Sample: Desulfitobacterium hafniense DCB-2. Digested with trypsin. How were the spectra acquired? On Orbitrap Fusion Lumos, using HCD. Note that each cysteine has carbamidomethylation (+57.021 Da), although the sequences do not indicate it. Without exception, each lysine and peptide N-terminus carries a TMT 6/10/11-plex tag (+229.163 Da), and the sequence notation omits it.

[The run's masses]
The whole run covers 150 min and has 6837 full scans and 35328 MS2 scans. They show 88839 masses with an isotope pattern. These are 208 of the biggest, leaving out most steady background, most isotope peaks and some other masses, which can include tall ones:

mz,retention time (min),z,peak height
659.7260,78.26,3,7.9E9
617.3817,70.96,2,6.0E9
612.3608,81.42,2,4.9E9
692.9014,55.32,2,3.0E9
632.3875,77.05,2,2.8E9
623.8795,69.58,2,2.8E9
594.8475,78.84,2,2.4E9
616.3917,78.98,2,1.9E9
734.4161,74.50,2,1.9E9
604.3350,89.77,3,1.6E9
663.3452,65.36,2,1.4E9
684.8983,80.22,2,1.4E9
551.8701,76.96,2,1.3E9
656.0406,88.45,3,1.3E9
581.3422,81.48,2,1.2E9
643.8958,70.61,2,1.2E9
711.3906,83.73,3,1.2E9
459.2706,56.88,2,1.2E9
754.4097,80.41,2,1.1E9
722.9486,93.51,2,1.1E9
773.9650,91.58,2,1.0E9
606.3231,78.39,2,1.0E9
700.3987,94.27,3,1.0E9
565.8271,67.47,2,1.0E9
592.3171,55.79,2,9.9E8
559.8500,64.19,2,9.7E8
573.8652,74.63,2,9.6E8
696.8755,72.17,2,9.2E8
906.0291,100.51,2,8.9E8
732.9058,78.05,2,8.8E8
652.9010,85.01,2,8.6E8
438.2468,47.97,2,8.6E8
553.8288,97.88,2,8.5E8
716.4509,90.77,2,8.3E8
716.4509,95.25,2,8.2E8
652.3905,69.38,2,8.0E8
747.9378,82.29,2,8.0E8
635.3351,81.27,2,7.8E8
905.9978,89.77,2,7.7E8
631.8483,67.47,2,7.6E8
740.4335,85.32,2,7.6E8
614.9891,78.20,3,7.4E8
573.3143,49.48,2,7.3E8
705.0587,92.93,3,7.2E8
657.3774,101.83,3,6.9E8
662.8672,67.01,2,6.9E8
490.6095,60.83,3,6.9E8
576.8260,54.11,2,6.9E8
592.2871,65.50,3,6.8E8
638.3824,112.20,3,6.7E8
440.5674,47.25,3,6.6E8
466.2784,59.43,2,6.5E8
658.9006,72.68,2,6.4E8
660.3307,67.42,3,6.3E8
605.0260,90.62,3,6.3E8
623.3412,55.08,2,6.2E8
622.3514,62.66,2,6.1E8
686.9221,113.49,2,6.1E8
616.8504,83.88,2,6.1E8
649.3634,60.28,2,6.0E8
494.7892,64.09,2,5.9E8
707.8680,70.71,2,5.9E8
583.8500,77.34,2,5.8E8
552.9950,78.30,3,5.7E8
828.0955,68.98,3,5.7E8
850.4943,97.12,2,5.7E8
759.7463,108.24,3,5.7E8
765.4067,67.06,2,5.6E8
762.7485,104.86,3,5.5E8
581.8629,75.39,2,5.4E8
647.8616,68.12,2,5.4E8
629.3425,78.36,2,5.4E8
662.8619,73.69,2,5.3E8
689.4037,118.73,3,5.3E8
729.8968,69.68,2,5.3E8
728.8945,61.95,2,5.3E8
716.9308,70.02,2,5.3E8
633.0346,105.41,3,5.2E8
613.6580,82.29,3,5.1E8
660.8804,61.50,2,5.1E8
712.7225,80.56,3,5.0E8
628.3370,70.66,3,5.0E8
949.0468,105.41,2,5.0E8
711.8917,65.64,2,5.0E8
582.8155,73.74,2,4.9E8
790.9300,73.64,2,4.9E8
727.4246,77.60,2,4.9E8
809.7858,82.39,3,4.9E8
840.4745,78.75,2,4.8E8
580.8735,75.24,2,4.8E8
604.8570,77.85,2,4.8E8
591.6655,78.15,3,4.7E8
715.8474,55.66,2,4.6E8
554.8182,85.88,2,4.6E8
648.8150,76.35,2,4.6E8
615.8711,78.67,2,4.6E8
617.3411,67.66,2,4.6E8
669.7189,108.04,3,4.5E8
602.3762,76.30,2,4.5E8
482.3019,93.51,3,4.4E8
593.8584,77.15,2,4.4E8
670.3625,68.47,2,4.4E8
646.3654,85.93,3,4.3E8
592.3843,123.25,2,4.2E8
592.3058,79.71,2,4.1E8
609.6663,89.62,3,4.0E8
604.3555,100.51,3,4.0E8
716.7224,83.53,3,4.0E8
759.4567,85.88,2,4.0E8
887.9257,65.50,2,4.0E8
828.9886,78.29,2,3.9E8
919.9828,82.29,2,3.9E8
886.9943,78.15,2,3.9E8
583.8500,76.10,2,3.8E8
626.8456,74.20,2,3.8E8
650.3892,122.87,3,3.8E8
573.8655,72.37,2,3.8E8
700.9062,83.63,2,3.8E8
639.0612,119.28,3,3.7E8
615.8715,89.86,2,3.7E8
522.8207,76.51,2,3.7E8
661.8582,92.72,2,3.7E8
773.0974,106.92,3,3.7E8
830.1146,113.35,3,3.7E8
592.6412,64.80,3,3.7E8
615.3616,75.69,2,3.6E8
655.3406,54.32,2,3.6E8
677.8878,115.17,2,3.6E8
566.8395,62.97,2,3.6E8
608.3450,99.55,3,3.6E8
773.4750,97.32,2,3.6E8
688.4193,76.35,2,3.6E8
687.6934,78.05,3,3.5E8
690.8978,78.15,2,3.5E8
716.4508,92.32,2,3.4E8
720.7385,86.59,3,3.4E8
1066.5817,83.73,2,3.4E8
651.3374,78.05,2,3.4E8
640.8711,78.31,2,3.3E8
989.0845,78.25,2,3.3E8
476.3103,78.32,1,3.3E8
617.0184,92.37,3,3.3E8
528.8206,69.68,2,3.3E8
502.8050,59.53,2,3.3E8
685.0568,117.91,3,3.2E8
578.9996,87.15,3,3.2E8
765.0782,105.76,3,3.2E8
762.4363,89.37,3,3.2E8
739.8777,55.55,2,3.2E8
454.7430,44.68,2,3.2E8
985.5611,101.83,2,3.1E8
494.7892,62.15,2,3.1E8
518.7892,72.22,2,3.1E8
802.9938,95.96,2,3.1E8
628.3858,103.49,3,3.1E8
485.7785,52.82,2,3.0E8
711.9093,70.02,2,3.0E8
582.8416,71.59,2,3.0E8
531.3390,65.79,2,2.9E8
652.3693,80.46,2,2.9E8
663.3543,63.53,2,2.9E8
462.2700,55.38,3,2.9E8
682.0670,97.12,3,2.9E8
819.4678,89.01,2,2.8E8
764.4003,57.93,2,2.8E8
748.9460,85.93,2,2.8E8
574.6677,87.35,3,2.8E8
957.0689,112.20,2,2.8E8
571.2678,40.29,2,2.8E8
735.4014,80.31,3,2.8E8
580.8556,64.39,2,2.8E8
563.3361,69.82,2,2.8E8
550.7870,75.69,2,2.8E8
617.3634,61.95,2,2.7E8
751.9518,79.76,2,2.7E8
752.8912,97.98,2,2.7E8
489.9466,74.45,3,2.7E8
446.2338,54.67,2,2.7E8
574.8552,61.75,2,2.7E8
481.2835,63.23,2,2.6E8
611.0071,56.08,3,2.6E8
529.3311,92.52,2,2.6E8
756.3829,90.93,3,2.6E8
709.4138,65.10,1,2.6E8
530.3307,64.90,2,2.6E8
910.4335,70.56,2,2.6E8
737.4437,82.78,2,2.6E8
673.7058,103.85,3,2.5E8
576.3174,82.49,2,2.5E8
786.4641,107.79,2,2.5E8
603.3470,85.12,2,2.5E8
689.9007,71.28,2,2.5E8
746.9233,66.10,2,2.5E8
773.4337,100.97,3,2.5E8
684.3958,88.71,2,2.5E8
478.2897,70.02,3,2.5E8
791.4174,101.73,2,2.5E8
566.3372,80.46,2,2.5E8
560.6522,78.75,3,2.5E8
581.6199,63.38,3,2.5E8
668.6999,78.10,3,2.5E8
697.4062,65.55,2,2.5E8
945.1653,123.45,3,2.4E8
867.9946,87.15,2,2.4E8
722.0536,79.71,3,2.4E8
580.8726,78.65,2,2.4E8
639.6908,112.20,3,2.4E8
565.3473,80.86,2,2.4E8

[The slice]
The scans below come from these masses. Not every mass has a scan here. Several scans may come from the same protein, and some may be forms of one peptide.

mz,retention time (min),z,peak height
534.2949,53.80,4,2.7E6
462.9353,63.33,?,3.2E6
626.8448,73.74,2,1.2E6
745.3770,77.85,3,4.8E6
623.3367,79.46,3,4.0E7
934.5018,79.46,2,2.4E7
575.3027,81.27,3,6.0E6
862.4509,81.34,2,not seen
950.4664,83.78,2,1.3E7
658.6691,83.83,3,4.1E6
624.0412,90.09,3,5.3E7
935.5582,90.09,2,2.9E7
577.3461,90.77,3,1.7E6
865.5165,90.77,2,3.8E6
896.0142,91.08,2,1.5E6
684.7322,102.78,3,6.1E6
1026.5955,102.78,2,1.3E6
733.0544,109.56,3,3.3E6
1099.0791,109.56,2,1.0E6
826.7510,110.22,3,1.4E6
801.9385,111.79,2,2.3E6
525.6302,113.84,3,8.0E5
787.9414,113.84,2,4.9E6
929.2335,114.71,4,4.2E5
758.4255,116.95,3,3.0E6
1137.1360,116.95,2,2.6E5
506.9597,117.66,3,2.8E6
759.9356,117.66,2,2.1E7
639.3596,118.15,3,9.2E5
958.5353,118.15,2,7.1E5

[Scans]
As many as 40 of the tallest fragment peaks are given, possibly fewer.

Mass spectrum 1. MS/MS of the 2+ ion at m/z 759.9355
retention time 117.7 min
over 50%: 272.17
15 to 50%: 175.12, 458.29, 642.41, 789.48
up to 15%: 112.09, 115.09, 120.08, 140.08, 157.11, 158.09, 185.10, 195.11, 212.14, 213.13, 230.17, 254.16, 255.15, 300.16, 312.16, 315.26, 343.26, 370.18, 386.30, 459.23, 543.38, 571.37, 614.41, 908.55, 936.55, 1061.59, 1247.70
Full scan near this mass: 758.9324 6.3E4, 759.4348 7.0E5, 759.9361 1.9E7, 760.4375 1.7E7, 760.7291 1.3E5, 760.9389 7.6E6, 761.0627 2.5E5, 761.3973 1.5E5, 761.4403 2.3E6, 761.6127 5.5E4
Fragment ions:
175.12  y1 +R
272.17  y2 +P
1061.59  y9
343.26  b1 +I
458.29  b2 +D
571.37  b3 +I
642.41  b4 +A
789.48  b5 +F
936.55  b6 +F
1247.70  b9 +PVD
157.11  y1-H2O
158.09  y1-NH3
254.16  y2-H2O
255.15  y2-NH3
370.18  y3-NH3
315.26  a1
543.38  a3
614.41  a4
908.55  a6
300.16  DIA internal
312.16  PVD internal
459.23  FPVD internal
112.09  imm R-NH3
120.08  imm F
230.17  intact tag
Proposed sequence: IDIAFFPVDPR (confidence 99%)
From: Hydrolase (Dhaf_4886, B8G0E4)

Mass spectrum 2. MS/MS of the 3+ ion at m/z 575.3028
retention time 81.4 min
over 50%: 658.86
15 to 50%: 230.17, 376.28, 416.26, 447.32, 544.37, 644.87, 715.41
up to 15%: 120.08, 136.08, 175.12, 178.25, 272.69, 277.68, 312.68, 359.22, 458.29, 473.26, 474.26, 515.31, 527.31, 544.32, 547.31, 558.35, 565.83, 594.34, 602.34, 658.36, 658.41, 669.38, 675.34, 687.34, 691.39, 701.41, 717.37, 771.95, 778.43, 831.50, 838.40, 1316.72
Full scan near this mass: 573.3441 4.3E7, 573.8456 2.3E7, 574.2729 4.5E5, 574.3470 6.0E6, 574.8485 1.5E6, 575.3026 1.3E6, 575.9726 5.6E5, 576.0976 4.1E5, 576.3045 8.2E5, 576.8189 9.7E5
Fragment ions:
175.12  y1 +R
544.32  y5
691.39  y6 +F
778.43  y7 +S
359.22  b1 +E
458.29  b2 +V
515.31  b3 +G
602.34  b4 +S
717.37  b5 +D
120.08  imm F
230.17  intact tag
Proposed sequence: EVGSDTQSFANALR (confidence 99%)
From: Twitching motility protein (Dhaf_3527, B8FQ84)

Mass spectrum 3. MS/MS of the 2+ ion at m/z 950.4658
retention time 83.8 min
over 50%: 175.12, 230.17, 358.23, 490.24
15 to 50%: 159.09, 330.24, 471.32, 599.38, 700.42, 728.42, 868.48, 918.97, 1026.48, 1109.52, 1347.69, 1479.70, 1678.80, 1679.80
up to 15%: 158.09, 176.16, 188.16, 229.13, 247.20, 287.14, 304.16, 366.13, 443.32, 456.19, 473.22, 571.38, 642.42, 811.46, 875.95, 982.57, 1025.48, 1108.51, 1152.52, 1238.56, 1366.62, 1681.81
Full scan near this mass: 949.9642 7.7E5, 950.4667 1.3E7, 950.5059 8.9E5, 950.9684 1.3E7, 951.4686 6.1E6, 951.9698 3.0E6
Fragment ions:
175.12  y1 +R
304.16  y2 +E
490.24  y3 +W
1025.48  y8
358.23  b1 +Q
471.32  b2 +L
599.38  b3 +Q
728.42  b4 +E
158.09  y1-NH3
287.14  y2-NH3
473.22  y3-NH3
1108.51  y9-CH4SO
811.46  b5-CH4SO
868.48  b6-CH4SO
330.24  a1
443.32  a2
571.38  a3
700.42  a4
366.13  SYD internal
159.09  imm W
230.17  intact tag
1026.48  y8 isotope
1109.52  y9-CH4SO isotope
Proposed sequence: QLQEM(+15.99)GISYDWER (confidence 99%)
From: Leucine--tRNA ligase (leuS, B8FUR3)

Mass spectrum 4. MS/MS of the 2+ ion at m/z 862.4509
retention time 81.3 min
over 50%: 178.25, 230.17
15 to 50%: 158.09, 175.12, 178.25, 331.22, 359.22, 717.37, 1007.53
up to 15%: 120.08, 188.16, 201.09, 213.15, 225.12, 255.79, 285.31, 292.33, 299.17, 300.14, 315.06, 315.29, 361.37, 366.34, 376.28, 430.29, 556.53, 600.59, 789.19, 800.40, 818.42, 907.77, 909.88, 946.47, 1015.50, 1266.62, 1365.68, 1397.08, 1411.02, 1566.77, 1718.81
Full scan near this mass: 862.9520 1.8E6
The same neutral mass as scan 2, at another charge and at about the same time. Recurring here: that scan's b1, b5 and y1.
Fragment ions:
175.12  y1 +R
1007.53  y9
1266.62  y12 +GSD
1365.68  y13 +V
359.22  b1 +E
717.37  b5
818.42  b6 +T
946.47  b7 +Q
158.09  y1-NH3
800.40  b6-H2O
1015.50  b8-H2O
331.22  a1
430.29  a2
299.17  NAL internal
120.08  imm F
230.17  intact tag
Proposed sequence: EVGSDTQSFANALR (confidence 90%)
From: Twitching motility protein (Dhaf_3527, B8FQ84)

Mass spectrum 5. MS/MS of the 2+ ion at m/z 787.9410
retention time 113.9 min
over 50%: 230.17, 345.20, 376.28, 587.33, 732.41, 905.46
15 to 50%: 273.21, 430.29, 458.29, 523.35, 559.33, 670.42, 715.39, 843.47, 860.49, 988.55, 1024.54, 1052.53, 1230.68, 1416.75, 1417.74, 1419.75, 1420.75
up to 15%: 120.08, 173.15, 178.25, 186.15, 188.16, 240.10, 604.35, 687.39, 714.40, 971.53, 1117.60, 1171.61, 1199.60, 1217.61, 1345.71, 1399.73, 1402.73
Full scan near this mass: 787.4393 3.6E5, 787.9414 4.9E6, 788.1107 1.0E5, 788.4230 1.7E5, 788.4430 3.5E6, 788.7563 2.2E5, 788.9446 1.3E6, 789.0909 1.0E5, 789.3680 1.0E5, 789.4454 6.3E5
Fragment ions:
376.28  y1 +K
523.35  y2 +F
670.42  y3 +F
860.49  y4 +W(+3.99)
988.55  y5 +Q
1117.60  y6 +E
1230.68  y7 +L
345.20  b1 +D
458.29  b2 +L
587.33  b3 +E
715.39  b4 +Q
905.46  b5 +W(+3.99)
1052.53  b6 +F
1199.60  b7 +F
843.47  y4-NH3
971.53  y5-NH3
430.29  a2
559.33  a3
687.39  a4
1024.54  a6
1171.61  a7
120.08  imm F
230.17  intact tag
Proposed sequence: DLEQW(+3.99)FFK (confidence 90%)
From: Leucine--tRNA ligase (leuS, B8FUR3)

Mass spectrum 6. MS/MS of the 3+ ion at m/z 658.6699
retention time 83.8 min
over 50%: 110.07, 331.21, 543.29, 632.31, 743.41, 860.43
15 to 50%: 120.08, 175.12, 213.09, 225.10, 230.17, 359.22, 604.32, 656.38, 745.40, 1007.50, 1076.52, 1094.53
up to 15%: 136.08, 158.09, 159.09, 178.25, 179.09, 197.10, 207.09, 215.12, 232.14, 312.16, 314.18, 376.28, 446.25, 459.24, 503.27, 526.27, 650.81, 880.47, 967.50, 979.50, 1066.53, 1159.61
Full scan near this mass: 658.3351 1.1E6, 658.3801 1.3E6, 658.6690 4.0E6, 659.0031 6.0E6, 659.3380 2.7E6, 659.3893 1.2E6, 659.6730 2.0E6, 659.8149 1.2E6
Fragment ions:
175.12  y1 +R
232.14  y2 +G
331.21  y3 +V
543.29  y5 +PD
656.38  y6 +I
743.41  y7 +S
880.47  y8 +H
967.50  y9 +S
359.22  b1 +E
446.25  b2 +S
503.27  b3 +G
632.31  b4 +E
745.40  b5 +I
860.43  b6 +D
1007.50  b7 +F
1094.53  b8 +S
158.09  y1-NH3
215.12  y2-NH3
314.18  y3-NH3
526.27  y5-NH3
1076.52  b8-H2O
650.81  b10-H2O 2+
604.32  a4
979.50  a7
1066.53  a8
197.10  SH-CO internal
207.09  SH-H2O internal
213.09  PD internal
225.10  SH internal
312.16  PDV internal
110.07  imm H
120.08  imm F
230.17  intact tag
Proposed sequence: ESGEIDFSHSIPDVGR (confidence 99%)
From: Twitching motility protein (Dhaf_3527, B8FQ84)

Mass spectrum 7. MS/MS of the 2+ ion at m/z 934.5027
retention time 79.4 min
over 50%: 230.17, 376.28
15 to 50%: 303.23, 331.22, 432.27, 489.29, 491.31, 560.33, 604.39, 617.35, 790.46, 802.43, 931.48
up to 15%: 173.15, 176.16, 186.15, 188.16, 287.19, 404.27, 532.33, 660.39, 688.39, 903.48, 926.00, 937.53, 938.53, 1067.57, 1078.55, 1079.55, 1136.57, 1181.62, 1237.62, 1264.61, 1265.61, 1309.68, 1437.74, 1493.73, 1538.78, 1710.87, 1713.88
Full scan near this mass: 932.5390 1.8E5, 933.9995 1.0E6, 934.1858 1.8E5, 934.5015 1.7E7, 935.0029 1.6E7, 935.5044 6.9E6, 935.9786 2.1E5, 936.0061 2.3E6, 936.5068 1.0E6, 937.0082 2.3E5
Fragment ions:
376.28  y1 +K
491.31  y2 +D
604.39  y3 +L
790.46  y5 +GE
937.53  y6 +F
331.22  b1 +T
432.27  b2 +T
489.29  b3 +G
560.33  b4 +A
617.35  b5 +G
688.39  b6 +A
802.43  b7 +N
931.48  b8 +E
1078.55  b9 +F
1264.61  b11 +GE
303.23  a1
404.27  a2
532.33  a4
660.39  a6
903.48  a8
926.00  parent-NH3 2+
230.17  intact tag
938.53  y6 isotope
1079.55  b9 isotope
Proposed sequence: TTGAGANEFGELDK (confidence 99%)
From: Leucine--tRNA ligase (leuS, B8FUR3)

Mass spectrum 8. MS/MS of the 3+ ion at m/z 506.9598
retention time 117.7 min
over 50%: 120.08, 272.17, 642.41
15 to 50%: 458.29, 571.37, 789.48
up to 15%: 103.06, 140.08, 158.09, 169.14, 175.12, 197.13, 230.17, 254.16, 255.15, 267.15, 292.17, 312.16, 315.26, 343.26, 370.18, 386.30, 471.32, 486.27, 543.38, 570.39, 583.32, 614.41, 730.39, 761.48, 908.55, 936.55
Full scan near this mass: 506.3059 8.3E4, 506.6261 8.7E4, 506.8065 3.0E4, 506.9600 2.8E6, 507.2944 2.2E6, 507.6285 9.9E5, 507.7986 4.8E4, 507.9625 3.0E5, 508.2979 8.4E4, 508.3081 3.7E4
The same neutral mass as scan 1, in a different charge state and at about the same time. Recurring here: scan 1's b1, b2, b3, b4, b5, b6, y1 and y2.
Fragment ions:
175.12  y1 +R
272.17  y2 +P
486.27  y4 +VD
583.32  y5 +P
292.17  y5 2+
730.39  y6 +F
343.26  b1 +I
458.29  b2 +D
571.37  b3 +I
642.41  b4 +A
789.48  b5 +F
936.55  b6 +F
158.09  y1-NH3
254.16  y2-H2O
255.15  y2-NH3
370.18  y3-NH3
315.26  a1
543.38  a3
614.41  a4
761.48  a5
908.55  a6
169.14  PV-CO internal
197.13  PV internal
312.16  PVD internal
120.08  imm F
230.17  intact tag
Proposed sequence: IDIAFFPVDPR (confidence 99%)
From: Hydrolase (Dhaf_4886, B8G0E4)

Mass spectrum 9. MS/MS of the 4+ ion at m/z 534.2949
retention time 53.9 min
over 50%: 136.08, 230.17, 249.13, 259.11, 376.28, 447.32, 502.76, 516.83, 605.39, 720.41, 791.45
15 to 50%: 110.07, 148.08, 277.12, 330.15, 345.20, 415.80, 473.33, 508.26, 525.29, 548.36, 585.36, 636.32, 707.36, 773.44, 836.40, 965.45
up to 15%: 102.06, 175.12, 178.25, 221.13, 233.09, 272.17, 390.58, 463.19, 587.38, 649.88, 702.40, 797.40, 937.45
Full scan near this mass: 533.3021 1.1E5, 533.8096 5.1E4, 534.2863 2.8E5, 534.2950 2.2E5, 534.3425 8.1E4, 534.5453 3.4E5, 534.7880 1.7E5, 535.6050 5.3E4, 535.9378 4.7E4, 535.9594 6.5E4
Fragment ions:
376.28  y1 +K
473.33  y2 +P
415.80  y3 2+ +K
516.83  y5 2+ +SD
585.36  y6 2+ +H
390.58  y6 3+
649.88  y7 2+ +E
345.20  b1 +D
508.26  b2 +Y
636.32  b3 +Q
707.36  b4 +A
836.40  b5 +E
965.45  b6 +E
937.45  a6
102.06  imm E
110.07  imm H
136.08  imm Y
230.17  intact tag
Proposed sequence: DYQAEEHSDKPK (confidence 99%)
From: Leucine--tRNA ligase (leuS, B8FUR3)

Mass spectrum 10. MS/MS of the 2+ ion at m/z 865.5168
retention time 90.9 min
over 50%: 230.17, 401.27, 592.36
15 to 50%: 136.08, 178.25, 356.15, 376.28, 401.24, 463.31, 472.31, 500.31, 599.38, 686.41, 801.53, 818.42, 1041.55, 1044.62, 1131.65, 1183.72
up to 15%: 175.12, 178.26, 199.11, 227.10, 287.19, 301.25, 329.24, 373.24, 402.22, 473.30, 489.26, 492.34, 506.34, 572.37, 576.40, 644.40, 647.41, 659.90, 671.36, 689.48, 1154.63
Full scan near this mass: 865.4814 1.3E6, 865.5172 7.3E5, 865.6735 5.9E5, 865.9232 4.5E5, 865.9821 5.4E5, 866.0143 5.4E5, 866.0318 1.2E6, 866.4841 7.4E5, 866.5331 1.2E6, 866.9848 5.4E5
Fragment ions:
376.28  y1 +K
463.31  y2 +S
576.40  y3 +I
689.48  y4 +I
1044.62  y7 +PEE
1131.65  y8 +S
287.19  b1 +G
401.24  b2 +N
500.31  b3 +V
599.38  b4 +V
686.41  b5 +S
1041.55  b8 +PEE
1154.63  b9 +I
373.24  a2
472.31  a3
356.15  PEE internal
230.17  intact tag
Proposed sequence: GNVVSPEEIISK (confidence 99%)
From: Leucine--tRNA ligase (leuS, B8FUR3)

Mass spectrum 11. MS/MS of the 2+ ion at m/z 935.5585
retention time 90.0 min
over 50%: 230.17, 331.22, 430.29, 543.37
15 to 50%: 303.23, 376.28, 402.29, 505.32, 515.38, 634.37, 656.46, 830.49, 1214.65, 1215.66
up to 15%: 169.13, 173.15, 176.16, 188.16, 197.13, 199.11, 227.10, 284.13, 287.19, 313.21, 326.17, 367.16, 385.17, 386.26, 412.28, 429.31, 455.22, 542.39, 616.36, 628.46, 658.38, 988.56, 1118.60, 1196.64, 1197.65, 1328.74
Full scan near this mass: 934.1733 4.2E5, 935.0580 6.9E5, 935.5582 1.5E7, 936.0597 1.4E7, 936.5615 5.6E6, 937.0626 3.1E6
Fragment ions:
376.28  y1 +K
505.32  y2 +E
634.37  y3 +E
830.49  y5 +PV
988.56  y7 +GT
1214.65  y9 +PE
331.22  b1 +T
430.29  b2 +V
543.37  b3 +I
656.46  b4 +L
616.36  y3-H2O
1196.64  y9-H2O
412.28  b2-H2O
303.23  a1
402.29  a2
515.38  a3
628.46  a4
169.13  PV-CO internal
197.13  PV internal
199.11  TP internal
227.10  PE internal
284.13  PEG internal
326.17  PVE internal
385.17  PEGT internal
455.22  PVEE internal
230.17  intact tag
1197.65  y9-H2O isotope
Proposed sequence: TVILPEGTPVEEK (confidence 99%)
From: Leucine--tRNA ligase (leuS, B8FUR3)

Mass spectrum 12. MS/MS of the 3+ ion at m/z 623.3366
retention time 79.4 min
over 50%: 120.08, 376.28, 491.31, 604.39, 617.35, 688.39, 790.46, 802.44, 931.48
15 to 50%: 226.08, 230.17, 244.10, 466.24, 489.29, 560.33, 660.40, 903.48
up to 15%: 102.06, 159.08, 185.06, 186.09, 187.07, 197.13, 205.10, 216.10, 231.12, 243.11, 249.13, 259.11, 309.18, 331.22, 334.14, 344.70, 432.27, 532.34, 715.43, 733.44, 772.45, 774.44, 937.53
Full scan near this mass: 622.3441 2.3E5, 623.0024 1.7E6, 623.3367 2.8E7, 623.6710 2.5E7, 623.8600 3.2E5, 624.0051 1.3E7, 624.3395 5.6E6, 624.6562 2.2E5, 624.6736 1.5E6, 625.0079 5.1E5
The same neutral mass as scan 7, in a different charge state and at about the same time. Recurring here: that scan's b6, b7, b8, y1, y2, y3, y5 and y6.
Fragment ions:
376.28  y1 +K
491.31  y2 +D
604.39  y3 +L
733.44  y4 +E
790.46  y5 +G
937.53  y6 +F
331.22  b1 +T
432.27  b2 +T
489.29  b3 +G
560.33  b4 +A
617.35  b5 +G
688.39  b6 +A
802.44  b7 +N
931.48  b8 +E
715.43  y4-H2O
772.45  y5-H2O
532.34  a4
660.40  a6
774.44  a7
903.48  a8
159.08  TG internal
186.09  AN internal
187.07  GE internal
205.10  FG internal
216.10  NE-CO internal
226.08  NE-H2O internal
243.11  GAN internal
244.10  NE internal
334.14  EFG internal
102.06  imm E
120.08  imm F
230.17  intact tag
Proposed sequence: TTGAGANEFGELDK (confidence 99%)
From: Leucine--tRNA ligase (leuS, B8FUR3)

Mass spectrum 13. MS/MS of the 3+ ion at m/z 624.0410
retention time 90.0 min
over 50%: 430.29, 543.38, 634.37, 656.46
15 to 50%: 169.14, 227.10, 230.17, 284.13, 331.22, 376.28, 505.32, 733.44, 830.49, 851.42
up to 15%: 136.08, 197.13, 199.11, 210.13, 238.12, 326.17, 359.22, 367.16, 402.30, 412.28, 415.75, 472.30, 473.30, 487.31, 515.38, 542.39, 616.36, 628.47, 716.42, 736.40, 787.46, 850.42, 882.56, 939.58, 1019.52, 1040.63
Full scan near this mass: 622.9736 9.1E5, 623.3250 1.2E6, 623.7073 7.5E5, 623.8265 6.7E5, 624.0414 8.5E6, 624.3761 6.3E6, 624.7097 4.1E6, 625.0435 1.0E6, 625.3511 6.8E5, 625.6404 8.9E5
The same neutral mass as scan 11, in a different charge state and at about the same time. The peaks in common include scan 11's b1, b2, b3, b4, y1, y2, y3 and y5.
Fragment ions:
376.28  y1 +K
505.32  y2 +E
634.37  y3 +E
733.44  y4 +V
830.49  y5 +P
415.75  y5 2+
331.22  b1 +T
430.29  b2 +V
543.38  b3 +I
656.46  b4 +L
882.56  b6 +PE
939.58  b7 +G
1040.63  b8 +T
487.31  y2-H2O
616.36  y3-H2O
412.28  b2-H2O
402.30  a2
515.38  a3
628.47  a4
169.14  PV-CO internal
197.13  PV internal
199.11  TP internal
227.10  PE internal
284.13  PEG internal
326.17  PVE internal
230.17  intact tag
Proposed sequence: TVILPEGTPVEEK (confidence 99%)
From: Leucine--tRNA ligase (leuS, B8FUR3)

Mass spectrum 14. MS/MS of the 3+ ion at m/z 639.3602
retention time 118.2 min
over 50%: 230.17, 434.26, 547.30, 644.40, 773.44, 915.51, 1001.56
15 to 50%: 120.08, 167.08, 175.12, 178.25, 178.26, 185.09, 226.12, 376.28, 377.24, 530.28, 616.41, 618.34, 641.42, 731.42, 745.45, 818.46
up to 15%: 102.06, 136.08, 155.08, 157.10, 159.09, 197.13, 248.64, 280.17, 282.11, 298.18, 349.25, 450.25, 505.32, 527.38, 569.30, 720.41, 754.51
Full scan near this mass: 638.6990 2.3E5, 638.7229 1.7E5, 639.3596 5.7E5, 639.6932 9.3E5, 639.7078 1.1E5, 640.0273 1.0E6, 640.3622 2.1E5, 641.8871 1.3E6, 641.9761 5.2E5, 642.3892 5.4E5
Fragment ions:
175.12  y1 +R
450.25  y4 +GAF
547.30  y5 +P
618.34  y6 +A
731.42  y7 +L
818.46  y8 +S
915.51  y9 +P
377.24  b1 +F
434.26  b2 +G
644.40  b4 +PL
773.44  b5 +E
1001.56  b7 +LD
530.28  y5-NH3
349.25  a1
616.41  a4
745.45  a5
155.08  GP internal
157.10  PS-CO internal
167.08  PS-H2O internal
185.09  PS internal
226.12  APG internal
280.17  PSL-H2O internal
298.18  PSL internal
102.06  imm E
120.08  imm F
230.17  intact tag
Proposed sequence: FGPLELDPSLAPGAFR (confidence 99%)
From: Pseudouridine synthase (Dhaf_3411, B8FPJ7)

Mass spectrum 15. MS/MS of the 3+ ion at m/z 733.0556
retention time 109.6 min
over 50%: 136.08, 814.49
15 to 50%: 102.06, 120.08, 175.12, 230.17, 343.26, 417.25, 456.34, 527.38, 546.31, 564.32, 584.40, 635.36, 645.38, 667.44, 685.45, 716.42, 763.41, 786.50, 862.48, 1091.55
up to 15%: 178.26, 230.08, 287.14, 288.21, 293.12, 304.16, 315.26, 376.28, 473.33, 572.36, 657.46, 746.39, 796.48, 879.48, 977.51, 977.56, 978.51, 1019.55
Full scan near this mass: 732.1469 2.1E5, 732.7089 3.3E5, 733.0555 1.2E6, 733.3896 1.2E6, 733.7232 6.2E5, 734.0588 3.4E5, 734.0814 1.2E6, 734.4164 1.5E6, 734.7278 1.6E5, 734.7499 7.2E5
Fragment ions:
175.12  y1 +R
304.16  y2 +E
417.25  y3 +I
564.32  y4 +F
635.36  y5 +A
763.41  y6 +Q
862.48  y7 +V
977.51  y8 +D
1091.55  y9 +N
343.26  b1 +L
456.34  b2 +I
527.38  b3 +A
584.40  b4 +G
685.45  b5 +T
814.49  b6 +E
977.56  b7 +Y
287.14  y2-NH3
546.31  y4-H2O
746.39  y6-NH3
667.44  b5-H2O
796.48  b6-H2O
315.26  a1
657.46  a5
786.50  a6
230.08  ND internal
293.12  EY internal
102.06  imm E
120.08  imm F
136.08  imm Y
230.17  intact tag
Proposed sequence: LIAGTEYENDVQAFIER (confidence 99%)
From: Leucine--tRNA ligase (leuS, B8FUR3)

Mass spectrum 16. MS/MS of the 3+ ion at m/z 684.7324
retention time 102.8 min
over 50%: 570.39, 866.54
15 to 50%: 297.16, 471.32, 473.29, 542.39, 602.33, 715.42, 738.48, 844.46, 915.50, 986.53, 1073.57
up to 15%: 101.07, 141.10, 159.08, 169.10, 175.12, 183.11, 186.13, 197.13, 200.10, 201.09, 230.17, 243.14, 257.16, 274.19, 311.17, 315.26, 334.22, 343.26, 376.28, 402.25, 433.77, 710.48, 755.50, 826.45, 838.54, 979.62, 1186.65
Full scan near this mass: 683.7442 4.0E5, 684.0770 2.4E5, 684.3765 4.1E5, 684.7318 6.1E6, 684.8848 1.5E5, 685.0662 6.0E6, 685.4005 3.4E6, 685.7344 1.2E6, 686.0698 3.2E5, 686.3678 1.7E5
Fragment ions:
175.12  y1 +R
274.19  y2 +V
402.25  y3 +Q
473.29  y4 +A
602.33  y5 +E
715.42  y6 +L
844.46  y7 +E
915.50  y8 +A
986.53  y9 +A
1073.57  y10 +S
1186.65  y11 +I
343.26  b1 +I
471.32  b2 +Q
570.39  b3 +V
738.48  b5 +PA
866.54  b6 +Q
979.62  b7 +I
257.16  y2-NH3
826.45  y7-H2O
315.26  a1
542.39  a3
710.48  a5
838.54  a6
141.10  PA-CO internal
159.08  SA internal
169.10  PA internal
197.13  VP internal
200.10  AQ internal
201.09  AE internal
243.14  EL internal
297.16  PAQ internal
101.07  imm Q
230.17  intact tag
Proposed sequence: IQVPAQISAAELEAQVR (confidence 99%)
From: Leucine--tRNA ligase (leuS, B8FUR3)

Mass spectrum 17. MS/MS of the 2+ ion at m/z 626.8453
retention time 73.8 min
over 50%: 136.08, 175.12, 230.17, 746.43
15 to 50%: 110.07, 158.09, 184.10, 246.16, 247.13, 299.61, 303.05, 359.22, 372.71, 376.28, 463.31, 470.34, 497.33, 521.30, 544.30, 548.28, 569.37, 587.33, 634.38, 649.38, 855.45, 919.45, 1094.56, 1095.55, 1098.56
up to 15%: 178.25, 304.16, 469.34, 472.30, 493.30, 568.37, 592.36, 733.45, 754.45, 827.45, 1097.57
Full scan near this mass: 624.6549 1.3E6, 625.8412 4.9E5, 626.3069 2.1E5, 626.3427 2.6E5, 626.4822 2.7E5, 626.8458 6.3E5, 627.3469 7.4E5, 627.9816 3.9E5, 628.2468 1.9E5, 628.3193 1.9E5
Fragment ions:
175.12  y1 +R
521.30  b3 +SGF
634.38  b4 +I
733.45  b5 +V
158.09  y1-NH3
919.45  y8-NH3
493.30  a3
230.17  intact tag
Proposed sequence: SGFIVETDR (confidence 98%)
From: Hydrolase (Dhaf_4886, B8G0E4)

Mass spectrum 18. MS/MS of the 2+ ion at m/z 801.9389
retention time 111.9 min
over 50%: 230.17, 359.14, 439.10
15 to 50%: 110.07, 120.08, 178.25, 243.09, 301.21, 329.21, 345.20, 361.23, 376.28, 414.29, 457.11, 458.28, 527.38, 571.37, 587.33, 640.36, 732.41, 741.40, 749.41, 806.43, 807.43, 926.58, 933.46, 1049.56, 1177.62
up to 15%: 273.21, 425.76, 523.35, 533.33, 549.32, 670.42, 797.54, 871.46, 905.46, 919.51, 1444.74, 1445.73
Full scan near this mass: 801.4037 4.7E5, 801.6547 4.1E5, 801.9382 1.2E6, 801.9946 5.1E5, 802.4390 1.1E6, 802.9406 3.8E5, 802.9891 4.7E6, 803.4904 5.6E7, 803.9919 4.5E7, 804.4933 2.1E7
Against scan 5, this peptide measures about 28.00 Da heavier. Recurring here: that scan's b1, b2, b3, y1, y2 and y3. Shifted by that mass: that scan's b5 to 933.46.
Fragment ions:
376.28  y1 +K
523.35  y2 +F
670.42  y3 +F
345.20  b1 +D
458.28  b2 +L
587.33  b3 +E
933.46  b5 +QW(+31.99)
871.46  y4-NH3
905.46  a5
120.08  imm F
230.17  intact tag
Proposed sequence: DLEQW(+31.99)FFK (confidence 90%)
From: Leucine--tRNA ligase (leuS, B8FUR3)

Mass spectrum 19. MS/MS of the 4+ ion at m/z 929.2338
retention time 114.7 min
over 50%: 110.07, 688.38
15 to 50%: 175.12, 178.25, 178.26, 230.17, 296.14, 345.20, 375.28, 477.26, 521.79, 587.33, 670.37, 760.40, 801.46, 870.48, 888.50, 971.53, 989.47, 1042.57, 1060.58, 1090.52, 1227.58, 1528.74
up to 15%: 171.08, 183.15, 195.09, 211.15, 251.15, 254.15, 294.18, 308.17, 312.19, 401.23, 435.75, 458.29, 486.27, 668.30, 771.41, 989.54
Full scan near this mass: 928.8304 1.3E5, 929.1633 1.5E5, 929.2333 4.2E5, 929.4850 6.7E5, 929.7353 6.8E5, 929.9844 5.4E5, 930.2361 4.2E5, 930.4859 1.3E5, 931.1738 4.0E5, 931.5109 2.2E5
Fragment ions:
175.12  y1 +R
760.40  y7
989.47  y9 +ND
1090.52  y10 +T
1227.58  y11 +H
1528.74  y14 +STL
345.20  b1 +D
458.29  b2 +L
587.33  b3 +E
688.38  b4 +T
801.46  b5 +I
888.50  b6 +S
989.54  b7 +T
1060.58  b8 +A
670.37  b4-H2O
870.48  b6-H2O
971.53  b7-H2O
1042.57  b8-H2O
195.09  GH internal
251.15  HL internal
296.14  TGH internal
308.17  GHL internal
110.07  imm H
230.17  intact tag
Proposed sequence: DLETISTAVTAAETGHLVFSTLHTNDATQAVDR (confidence 90%)
From: Twitching motility protein (Dhaf_3527, B8FQ84)

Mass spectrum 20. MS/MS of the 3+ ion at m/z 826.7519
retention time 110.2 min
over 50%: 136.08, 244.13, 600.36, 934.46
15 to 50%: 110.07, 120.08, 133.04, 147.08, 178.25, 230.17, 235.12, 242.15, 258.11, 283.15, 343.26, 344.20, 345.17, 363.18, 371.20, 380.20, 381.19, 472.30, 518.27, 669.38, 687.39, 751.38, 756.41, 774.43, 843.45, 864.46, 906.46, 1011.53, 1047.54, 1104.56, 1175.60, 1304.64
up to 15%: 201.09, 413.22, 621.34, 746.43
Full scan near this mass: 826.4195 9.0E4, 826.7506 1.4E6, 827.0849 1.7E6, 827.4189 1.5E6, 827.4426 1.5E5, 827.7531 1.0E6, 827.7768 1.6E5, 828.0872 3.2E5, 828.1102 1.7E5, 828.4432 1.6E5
Fragment ions:
147.08  y1 +Q
244.13  y2 +P
381.19  y3 +H
751.38  y6 +QEI
864.46  y7 +I
1011.53  y8 +F
343.26  b1 +L
472.30  b2 +E
600.36  b3 +Q
687.39  b4 +S
774.43  b5 +S
934.46  b6 +C
1047.54  b7 +L
1104.56  b8 +G
1175.60  b9 +A
1304.64  b10 +E
363.18  y3-H2O
669.38  b4-H2O
756.41  b5-H2O
746.43  a5
906.46  a6
201.09  AE internal
235.12  HP internal
242.15  IQ internal
258.11  EQ internal
371.20  IQE internal
380.20  EIH internal
518.27  FIQE internal
110.07  imm H
120.08  imm F
133.04  imm C(cam)
136.08  imm Y
230.17  intact tag
Proposed sequence: LEQSSCLGAEYFIQEIHPQ (confidence 99%)
From: Hydrolase (Dhaf_4886, B8G0E4)

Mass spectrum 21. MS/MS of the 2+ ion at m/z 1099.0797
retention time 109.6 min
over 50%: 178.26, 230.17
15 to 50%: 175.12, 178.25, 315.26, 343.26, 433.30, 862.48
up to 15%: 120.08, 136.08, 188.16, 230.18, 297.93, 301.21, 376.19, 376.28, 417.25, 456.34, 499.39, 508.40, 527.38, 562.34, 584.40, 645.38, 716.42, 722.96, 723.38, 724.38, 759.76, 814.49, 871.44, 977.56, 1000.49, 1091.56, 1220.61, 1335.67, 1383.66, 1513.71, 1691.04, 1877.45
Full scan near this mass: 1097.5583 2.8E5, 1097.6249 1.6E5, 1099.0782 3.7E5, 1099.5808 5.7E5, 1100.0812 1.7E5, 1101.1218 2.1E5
The same neutral mass as scan 15, at another charge and at about the same time. Shared peaks include scan 15's b3, b4, b6, b7, y1, y3, y7 and y9.
Fragment ions:
175.12  y1 +R
417.25  y3 +IE
862.48  y7
1091.56  y9 +ND
1383.66  y11 +YE
343.26  b1 +L
456.34  b2 +I
527.38  b3 +A
584.40  b4 +G
814.49  b6 +TE
977.56  b7 +Y
1335.67  b10 +END
315.26  a1
499.39  a3
120.08  imm F
136.08  imm Y
230.17  intact tag
Proposed sequence: LIAGTEYENDVQAFIER (confidence 99%)
From: Leucine--tRNA ligase (leuS, B8FUR3)

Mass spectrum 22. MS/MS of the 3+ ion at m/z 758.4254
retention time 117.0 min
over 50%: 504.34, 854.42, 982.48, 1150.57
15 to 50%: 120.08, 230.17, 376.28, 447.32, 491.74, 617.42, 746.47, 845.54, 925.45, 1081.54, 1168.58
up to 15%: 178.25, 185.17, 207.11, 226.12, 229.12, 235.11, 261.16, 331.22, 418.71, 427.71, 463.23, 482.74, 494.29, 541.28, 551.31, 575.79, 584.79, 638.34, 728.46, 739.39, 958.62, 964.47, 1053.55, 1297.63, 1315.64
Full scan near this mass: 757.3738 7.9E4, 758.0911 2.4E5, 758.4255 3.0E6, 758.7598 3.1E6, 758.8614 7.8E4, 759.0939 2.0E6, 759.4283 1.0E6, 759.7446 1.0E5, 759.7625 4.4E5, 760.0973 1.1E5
Fragment ions:
376.28  y1 +K
447.32  y2 +A
504.34  y3 +G
617.42  y4 +L
746.47  y5 +E
845.54  y6 +V
958.62  y7 +L
331.22  b1 +T
494.29  b2 +Y
551.31  b3 +G
638.34  b4 +S
739.39  b5 +T
854.42  b6 +D
925.45  b7 +A
982.48  b8 +G
1081.54  b9 +V
1168.58  b10 +S
1315.64  b11 +F
728.46  y5-H2O
964.47  b8-H2O
1150.57  b10-H2O
1297.63  b11-H2O
1053.55  a9
207.11  SF-CO internal
229.12  VE internal
235.11  SF internal
261.16  FL internal
120.08  imm F
230.17  intact tag
Proposed sequence: TYGSTDAGVSFLVELGAK (confidence 99%)
From: Hydrolase (Dhaf_4886, B8G0E4)

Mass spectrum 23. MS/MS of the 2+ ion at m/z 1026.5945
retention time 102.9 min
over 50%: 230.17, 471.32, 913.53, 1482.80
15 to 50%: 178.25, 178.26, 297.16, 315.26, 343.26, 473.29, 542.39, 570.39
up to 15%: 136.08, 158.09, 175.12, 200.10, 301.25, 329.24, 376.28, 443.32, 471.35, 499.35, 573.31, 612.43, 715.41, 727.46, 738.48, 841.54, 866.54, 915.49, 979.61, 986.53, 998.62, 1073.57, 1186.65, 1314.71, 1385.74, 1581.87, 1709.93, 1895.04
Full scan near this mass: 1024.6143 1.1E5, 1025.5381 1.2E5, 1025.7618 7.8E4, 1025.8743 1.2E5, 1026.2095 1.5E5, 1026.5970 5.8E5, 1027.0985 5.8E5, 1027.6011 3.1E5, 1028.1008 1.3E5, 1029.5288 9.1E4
The same neutral mass as scan 16, in a different charge state and at about the same time. The peaks in common include that scan's b7, y1, y4, y6, y8, y9, y10 and y11.
Fragment ions:
175.12  y1 +R
473.29  y4 +AQV
715.41  y6 +LE
915.49  y8 +AE
986.53  y9 +A
1073.57  y10 +S
1186.65  y11 +I
1314.71  y12 +Q
1385.74  y13 +A
1482.80  y14 +P
1581.87  y15 +V
1709.93  y16 +Q
343.26  b1 +I
471.32  b2 +Q
570.39  b3 +V
738.48  b5 +PA
866.54  b6 +Q
979.61  b7 +I
158.09  y1-NH3
315.26  a1
443.32  a2
542.39  a3
200.10  AQ internal
297.16  PAQ internal
230.17  intact tag
Proposed sequence: IQVPAQISAAELEAQVR (confidence 99%)
From: Leucine--tRNA ligase (leuS, B8FUR3)

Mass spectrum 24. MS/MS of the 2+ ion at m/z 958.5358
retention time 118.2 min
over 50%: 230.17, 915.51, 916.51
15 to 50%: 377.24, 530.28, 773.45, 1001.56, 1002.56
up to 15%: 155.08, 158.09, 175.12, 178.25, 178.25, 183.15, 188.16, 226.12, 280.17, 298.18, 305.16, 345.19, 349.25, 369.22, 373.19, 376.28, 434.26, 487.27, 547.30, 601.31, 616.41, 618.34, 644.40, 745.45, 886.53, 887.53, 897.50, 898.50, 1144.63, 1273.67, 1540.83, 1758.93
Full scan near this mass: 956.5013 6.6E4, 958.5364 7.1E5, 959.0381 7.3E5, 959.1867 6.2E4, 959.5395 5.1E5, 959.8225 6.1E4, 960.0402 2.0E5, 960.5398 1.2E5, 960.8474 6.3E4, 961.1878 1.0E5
Same neutral mass as scan 14, in a different charge state and at about the same time. The peaks in common include that scan's b2, b4, b5, b7, y1, y5, y6 and y9.
Fragment ions:
175.12  y1 +R
547.30  y5
618.34  y6 +A
915.51  y9 +PSL
377.24  b1 +F
434.26  b2 +G
644.40  b4 +PL
773.45  b5 +E
886.53  b6 +L
1001.56  b7 +D
158.09  y1-NH3
305.16  y2-NH3
530.28  y5-NH3
601.31  y6-NH3
897.50  y9-H2O
349.25  a1
616.41  a4
745.45  a5
155.08  GP internal
226.12  APG internal
280.17  PSL-H2O internal
298.18  PSL internal
369.22  PSLA internal
373.19  PGAF internal
230.17  intact tag
898.50  y9-H2O isotope
916.51  y9 isotope
1002.56  b7 isotope
Proposed sequence: FGPLELDPSLAPGAFR (confidence 99%)
From: Pseudouridine synthase (Dhaf_3411, B8FPJ7)

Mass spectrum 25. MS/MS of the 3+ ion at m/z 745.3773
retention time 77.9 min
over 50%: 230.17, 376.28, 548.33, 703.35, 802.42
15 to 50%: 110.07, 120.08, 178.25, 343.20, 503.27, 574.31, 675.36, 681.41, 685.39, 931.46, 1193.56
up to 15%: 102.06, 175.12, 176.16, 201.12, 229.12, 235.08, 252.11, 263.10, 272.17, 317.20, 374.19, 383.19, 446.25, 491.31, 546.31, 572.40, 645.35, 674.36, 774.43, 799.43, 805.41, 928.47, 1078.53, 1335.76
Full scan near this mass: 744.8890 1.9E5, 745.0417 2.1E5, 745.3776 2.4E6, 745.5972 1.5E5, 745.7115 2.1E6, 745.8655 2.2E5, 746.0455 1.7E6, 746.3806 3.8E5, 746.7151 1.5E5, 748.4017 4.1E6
Fragment ions:
376.28  y1 +K
491.31  y2 +D
548.33  y3 +G
685.39  y4 +H
343.20  y4 2+
799.43  y5 +N
928.47  y6 +E
317.20  b1 +S
446.25  b2 +E
503.27  b3 +G
574.31  b4 +A
703.35  b5 +E
802.42  b6 +V
931.46  b7 +E
1078.53  b8 +F
1193.56  b9 +D
546.31  a4
675.36  a5
774.43  a6
201.12  EV-CO internal
229.12  EV internal
252.11  NH internal
263.10  FD internal
102.06  imm E
110.07  imm H
120.08  imm F
230.17  intact tag
Proposed sequence: SEGAEVEFDLENHGDK (confidence 99%)
From: Leucine--tRNA ligase (leuS, B8FUR3)

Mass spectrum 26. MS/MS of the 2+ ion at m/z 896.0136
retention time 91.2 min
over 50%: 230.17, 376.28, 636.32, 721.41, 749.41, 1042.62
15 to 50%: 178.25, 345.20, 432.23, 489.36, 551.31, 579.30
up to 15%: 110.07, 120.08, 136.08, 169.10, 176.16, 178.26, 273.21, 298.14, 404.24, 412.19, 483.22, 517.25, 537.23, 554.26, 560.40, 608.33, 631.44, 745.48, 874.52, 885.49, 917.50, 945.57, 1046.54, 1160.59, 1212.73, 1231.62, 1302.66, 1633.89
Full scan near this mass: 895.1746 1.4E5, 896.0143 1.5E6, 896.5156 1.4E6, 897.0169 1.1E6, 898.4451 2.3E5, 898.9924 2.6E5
Fragment ions:
376.28  y1 +K
489.36  y2 +I
560.40  y3 +A
631.44  y4 +A
745.48  y5 +N
874.52  y6 +E
945.57  y7 +A
1042.62  y8 +P
1212.73  y10 +GL
345.20  b1 +D
432.23  b2 +S
579.30  b3 +F
636.32  b4 +G
749.41  b5 +L
917.50  b7 +PA
1046.54  b8 +E
1160.59  b9 +N
1231.62  b10 +A
1302.66  b11 +A
404.24  a2
551.31  a3
608.33  a4
721.41  a5
169.10  PA internal
298.14  PAE internal
412.19  PAEN internal
483.22  PAENA internal
554.26  PAENAA internal
120.08  imm F
230.17  intact tag
Proposed sequence: DSFGLPAENAAIK (confidence 99%)
From: Leucine--tRNA ligase (leuS, B8FUR3)

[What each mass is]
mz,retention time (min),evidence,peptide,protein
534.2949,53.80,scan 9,DYQAEEHSDKPK,leuS
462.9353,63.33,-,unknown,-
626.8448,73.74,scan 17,SGFIVETDR,Hydrolase (B8G0E4)
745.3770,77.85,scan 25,SEGAEVEFDLENHGDK,leuS
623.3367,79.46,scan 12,TTGAGANEFGELDK,leuS
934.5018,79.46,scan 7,TTGAGANEFGELDK,leuS
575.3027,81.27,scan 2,EVGSDTQSFANALR,Twitching motility protein (B8FQ84)
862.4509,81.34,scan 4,EVGSDTQSFANALR,Twitching motility protein (B8FQ84)
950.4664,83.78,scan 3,QLQEM(+15.99)GISYDWER,leuS
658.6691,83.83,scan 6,ESGEIDFSHSIPDVGR,Twitching motility protein (B8FQ84)
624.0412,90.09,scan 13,TVILPEGTPVEEK,leuS
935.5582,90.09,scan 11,TVILPEGTPVEEK,leuS
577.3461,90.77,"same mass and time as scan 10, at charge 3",GNVVSPEEIISK,leuS
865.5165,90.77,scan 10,GNVVSPEEIISK,leuS
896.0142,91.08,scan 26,DSFGLPAENAAIK,leuS
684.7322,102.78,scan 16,IQVPAQISAAELEAQVR,leuS
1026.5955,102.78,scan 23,IQVPAQISAAELEAQVR,leuS
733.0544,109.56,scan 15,LIAGTEYENDVQAFIER,leuS
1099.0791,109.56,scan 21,LIAGTEYENDVQAFIER,leuS
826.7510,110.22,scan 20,LEQSSCLGAEYFIQEIHPQ,Hydrolase (B8G0E4)
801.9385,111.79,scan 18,DLEQW(+31.99)FFK,leuS
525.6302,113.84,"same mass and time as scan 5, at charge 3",DLEQW(+3.99)FFK,leuS
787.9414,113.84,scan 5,DLEQW(+3.99)FFK,leuS
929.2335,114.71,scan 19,DLETISTAVTAAETGHLVFSTLHTNDATQAVDR,Twitching motility protein (B8FQ84)
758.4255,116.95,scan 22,TYGSTDAGVSFLVELGAK,Hydrolase (B8G0E4)
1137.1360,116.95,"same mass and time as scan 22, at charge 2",TYGSTDAGVSFLVELGAK,Hydrolase (B8G0E4)
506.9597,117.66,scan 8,IDIAFFPVDPR,Hydrolase (B8G0E4)
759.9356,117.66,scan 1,IDIAFFPVDPR,Hydrolase (B8G0E4)
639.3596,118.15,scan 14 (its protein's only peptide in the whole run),FGPLELDPSLAPGAFR,Pseudouridine synthase (B8FPJ7) (rests on one peptide)
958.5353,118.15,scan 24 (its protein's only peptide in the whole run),FGPLELDPSLAPGAFR,Pseudouridine synthase (B8FPJ7) (rests on one peptide)

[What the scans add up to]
- Scans 1, 8, 17, 20 and 22: 4 peptides of Hydrolase (Dhaf_4886, B8G0E4). These scans cover residues 18-26, 111-128 and 171-200 of its 240 residues.
- Scans 2, 4, 6 and 19: 3 peptides of Twitching motility protein (Dhaf_3527, B8FQ84). These scans cover residues 65-80, 177-190 and 207-239 of its 344 residues.
- Scans 3, 5, 7, 9, 10, 11, 12, 13, 15, 16, 18, 21, 23, 25 and 26: 10 peptides of Leucine--tRNA ligase (leuS, B8FUR3). These scans cover residues 23-34, 80-92, 111-123, 187-194, 227-242, 271-287, 361-373, 589-600, 650-663 and 781-797 of its 827 residues.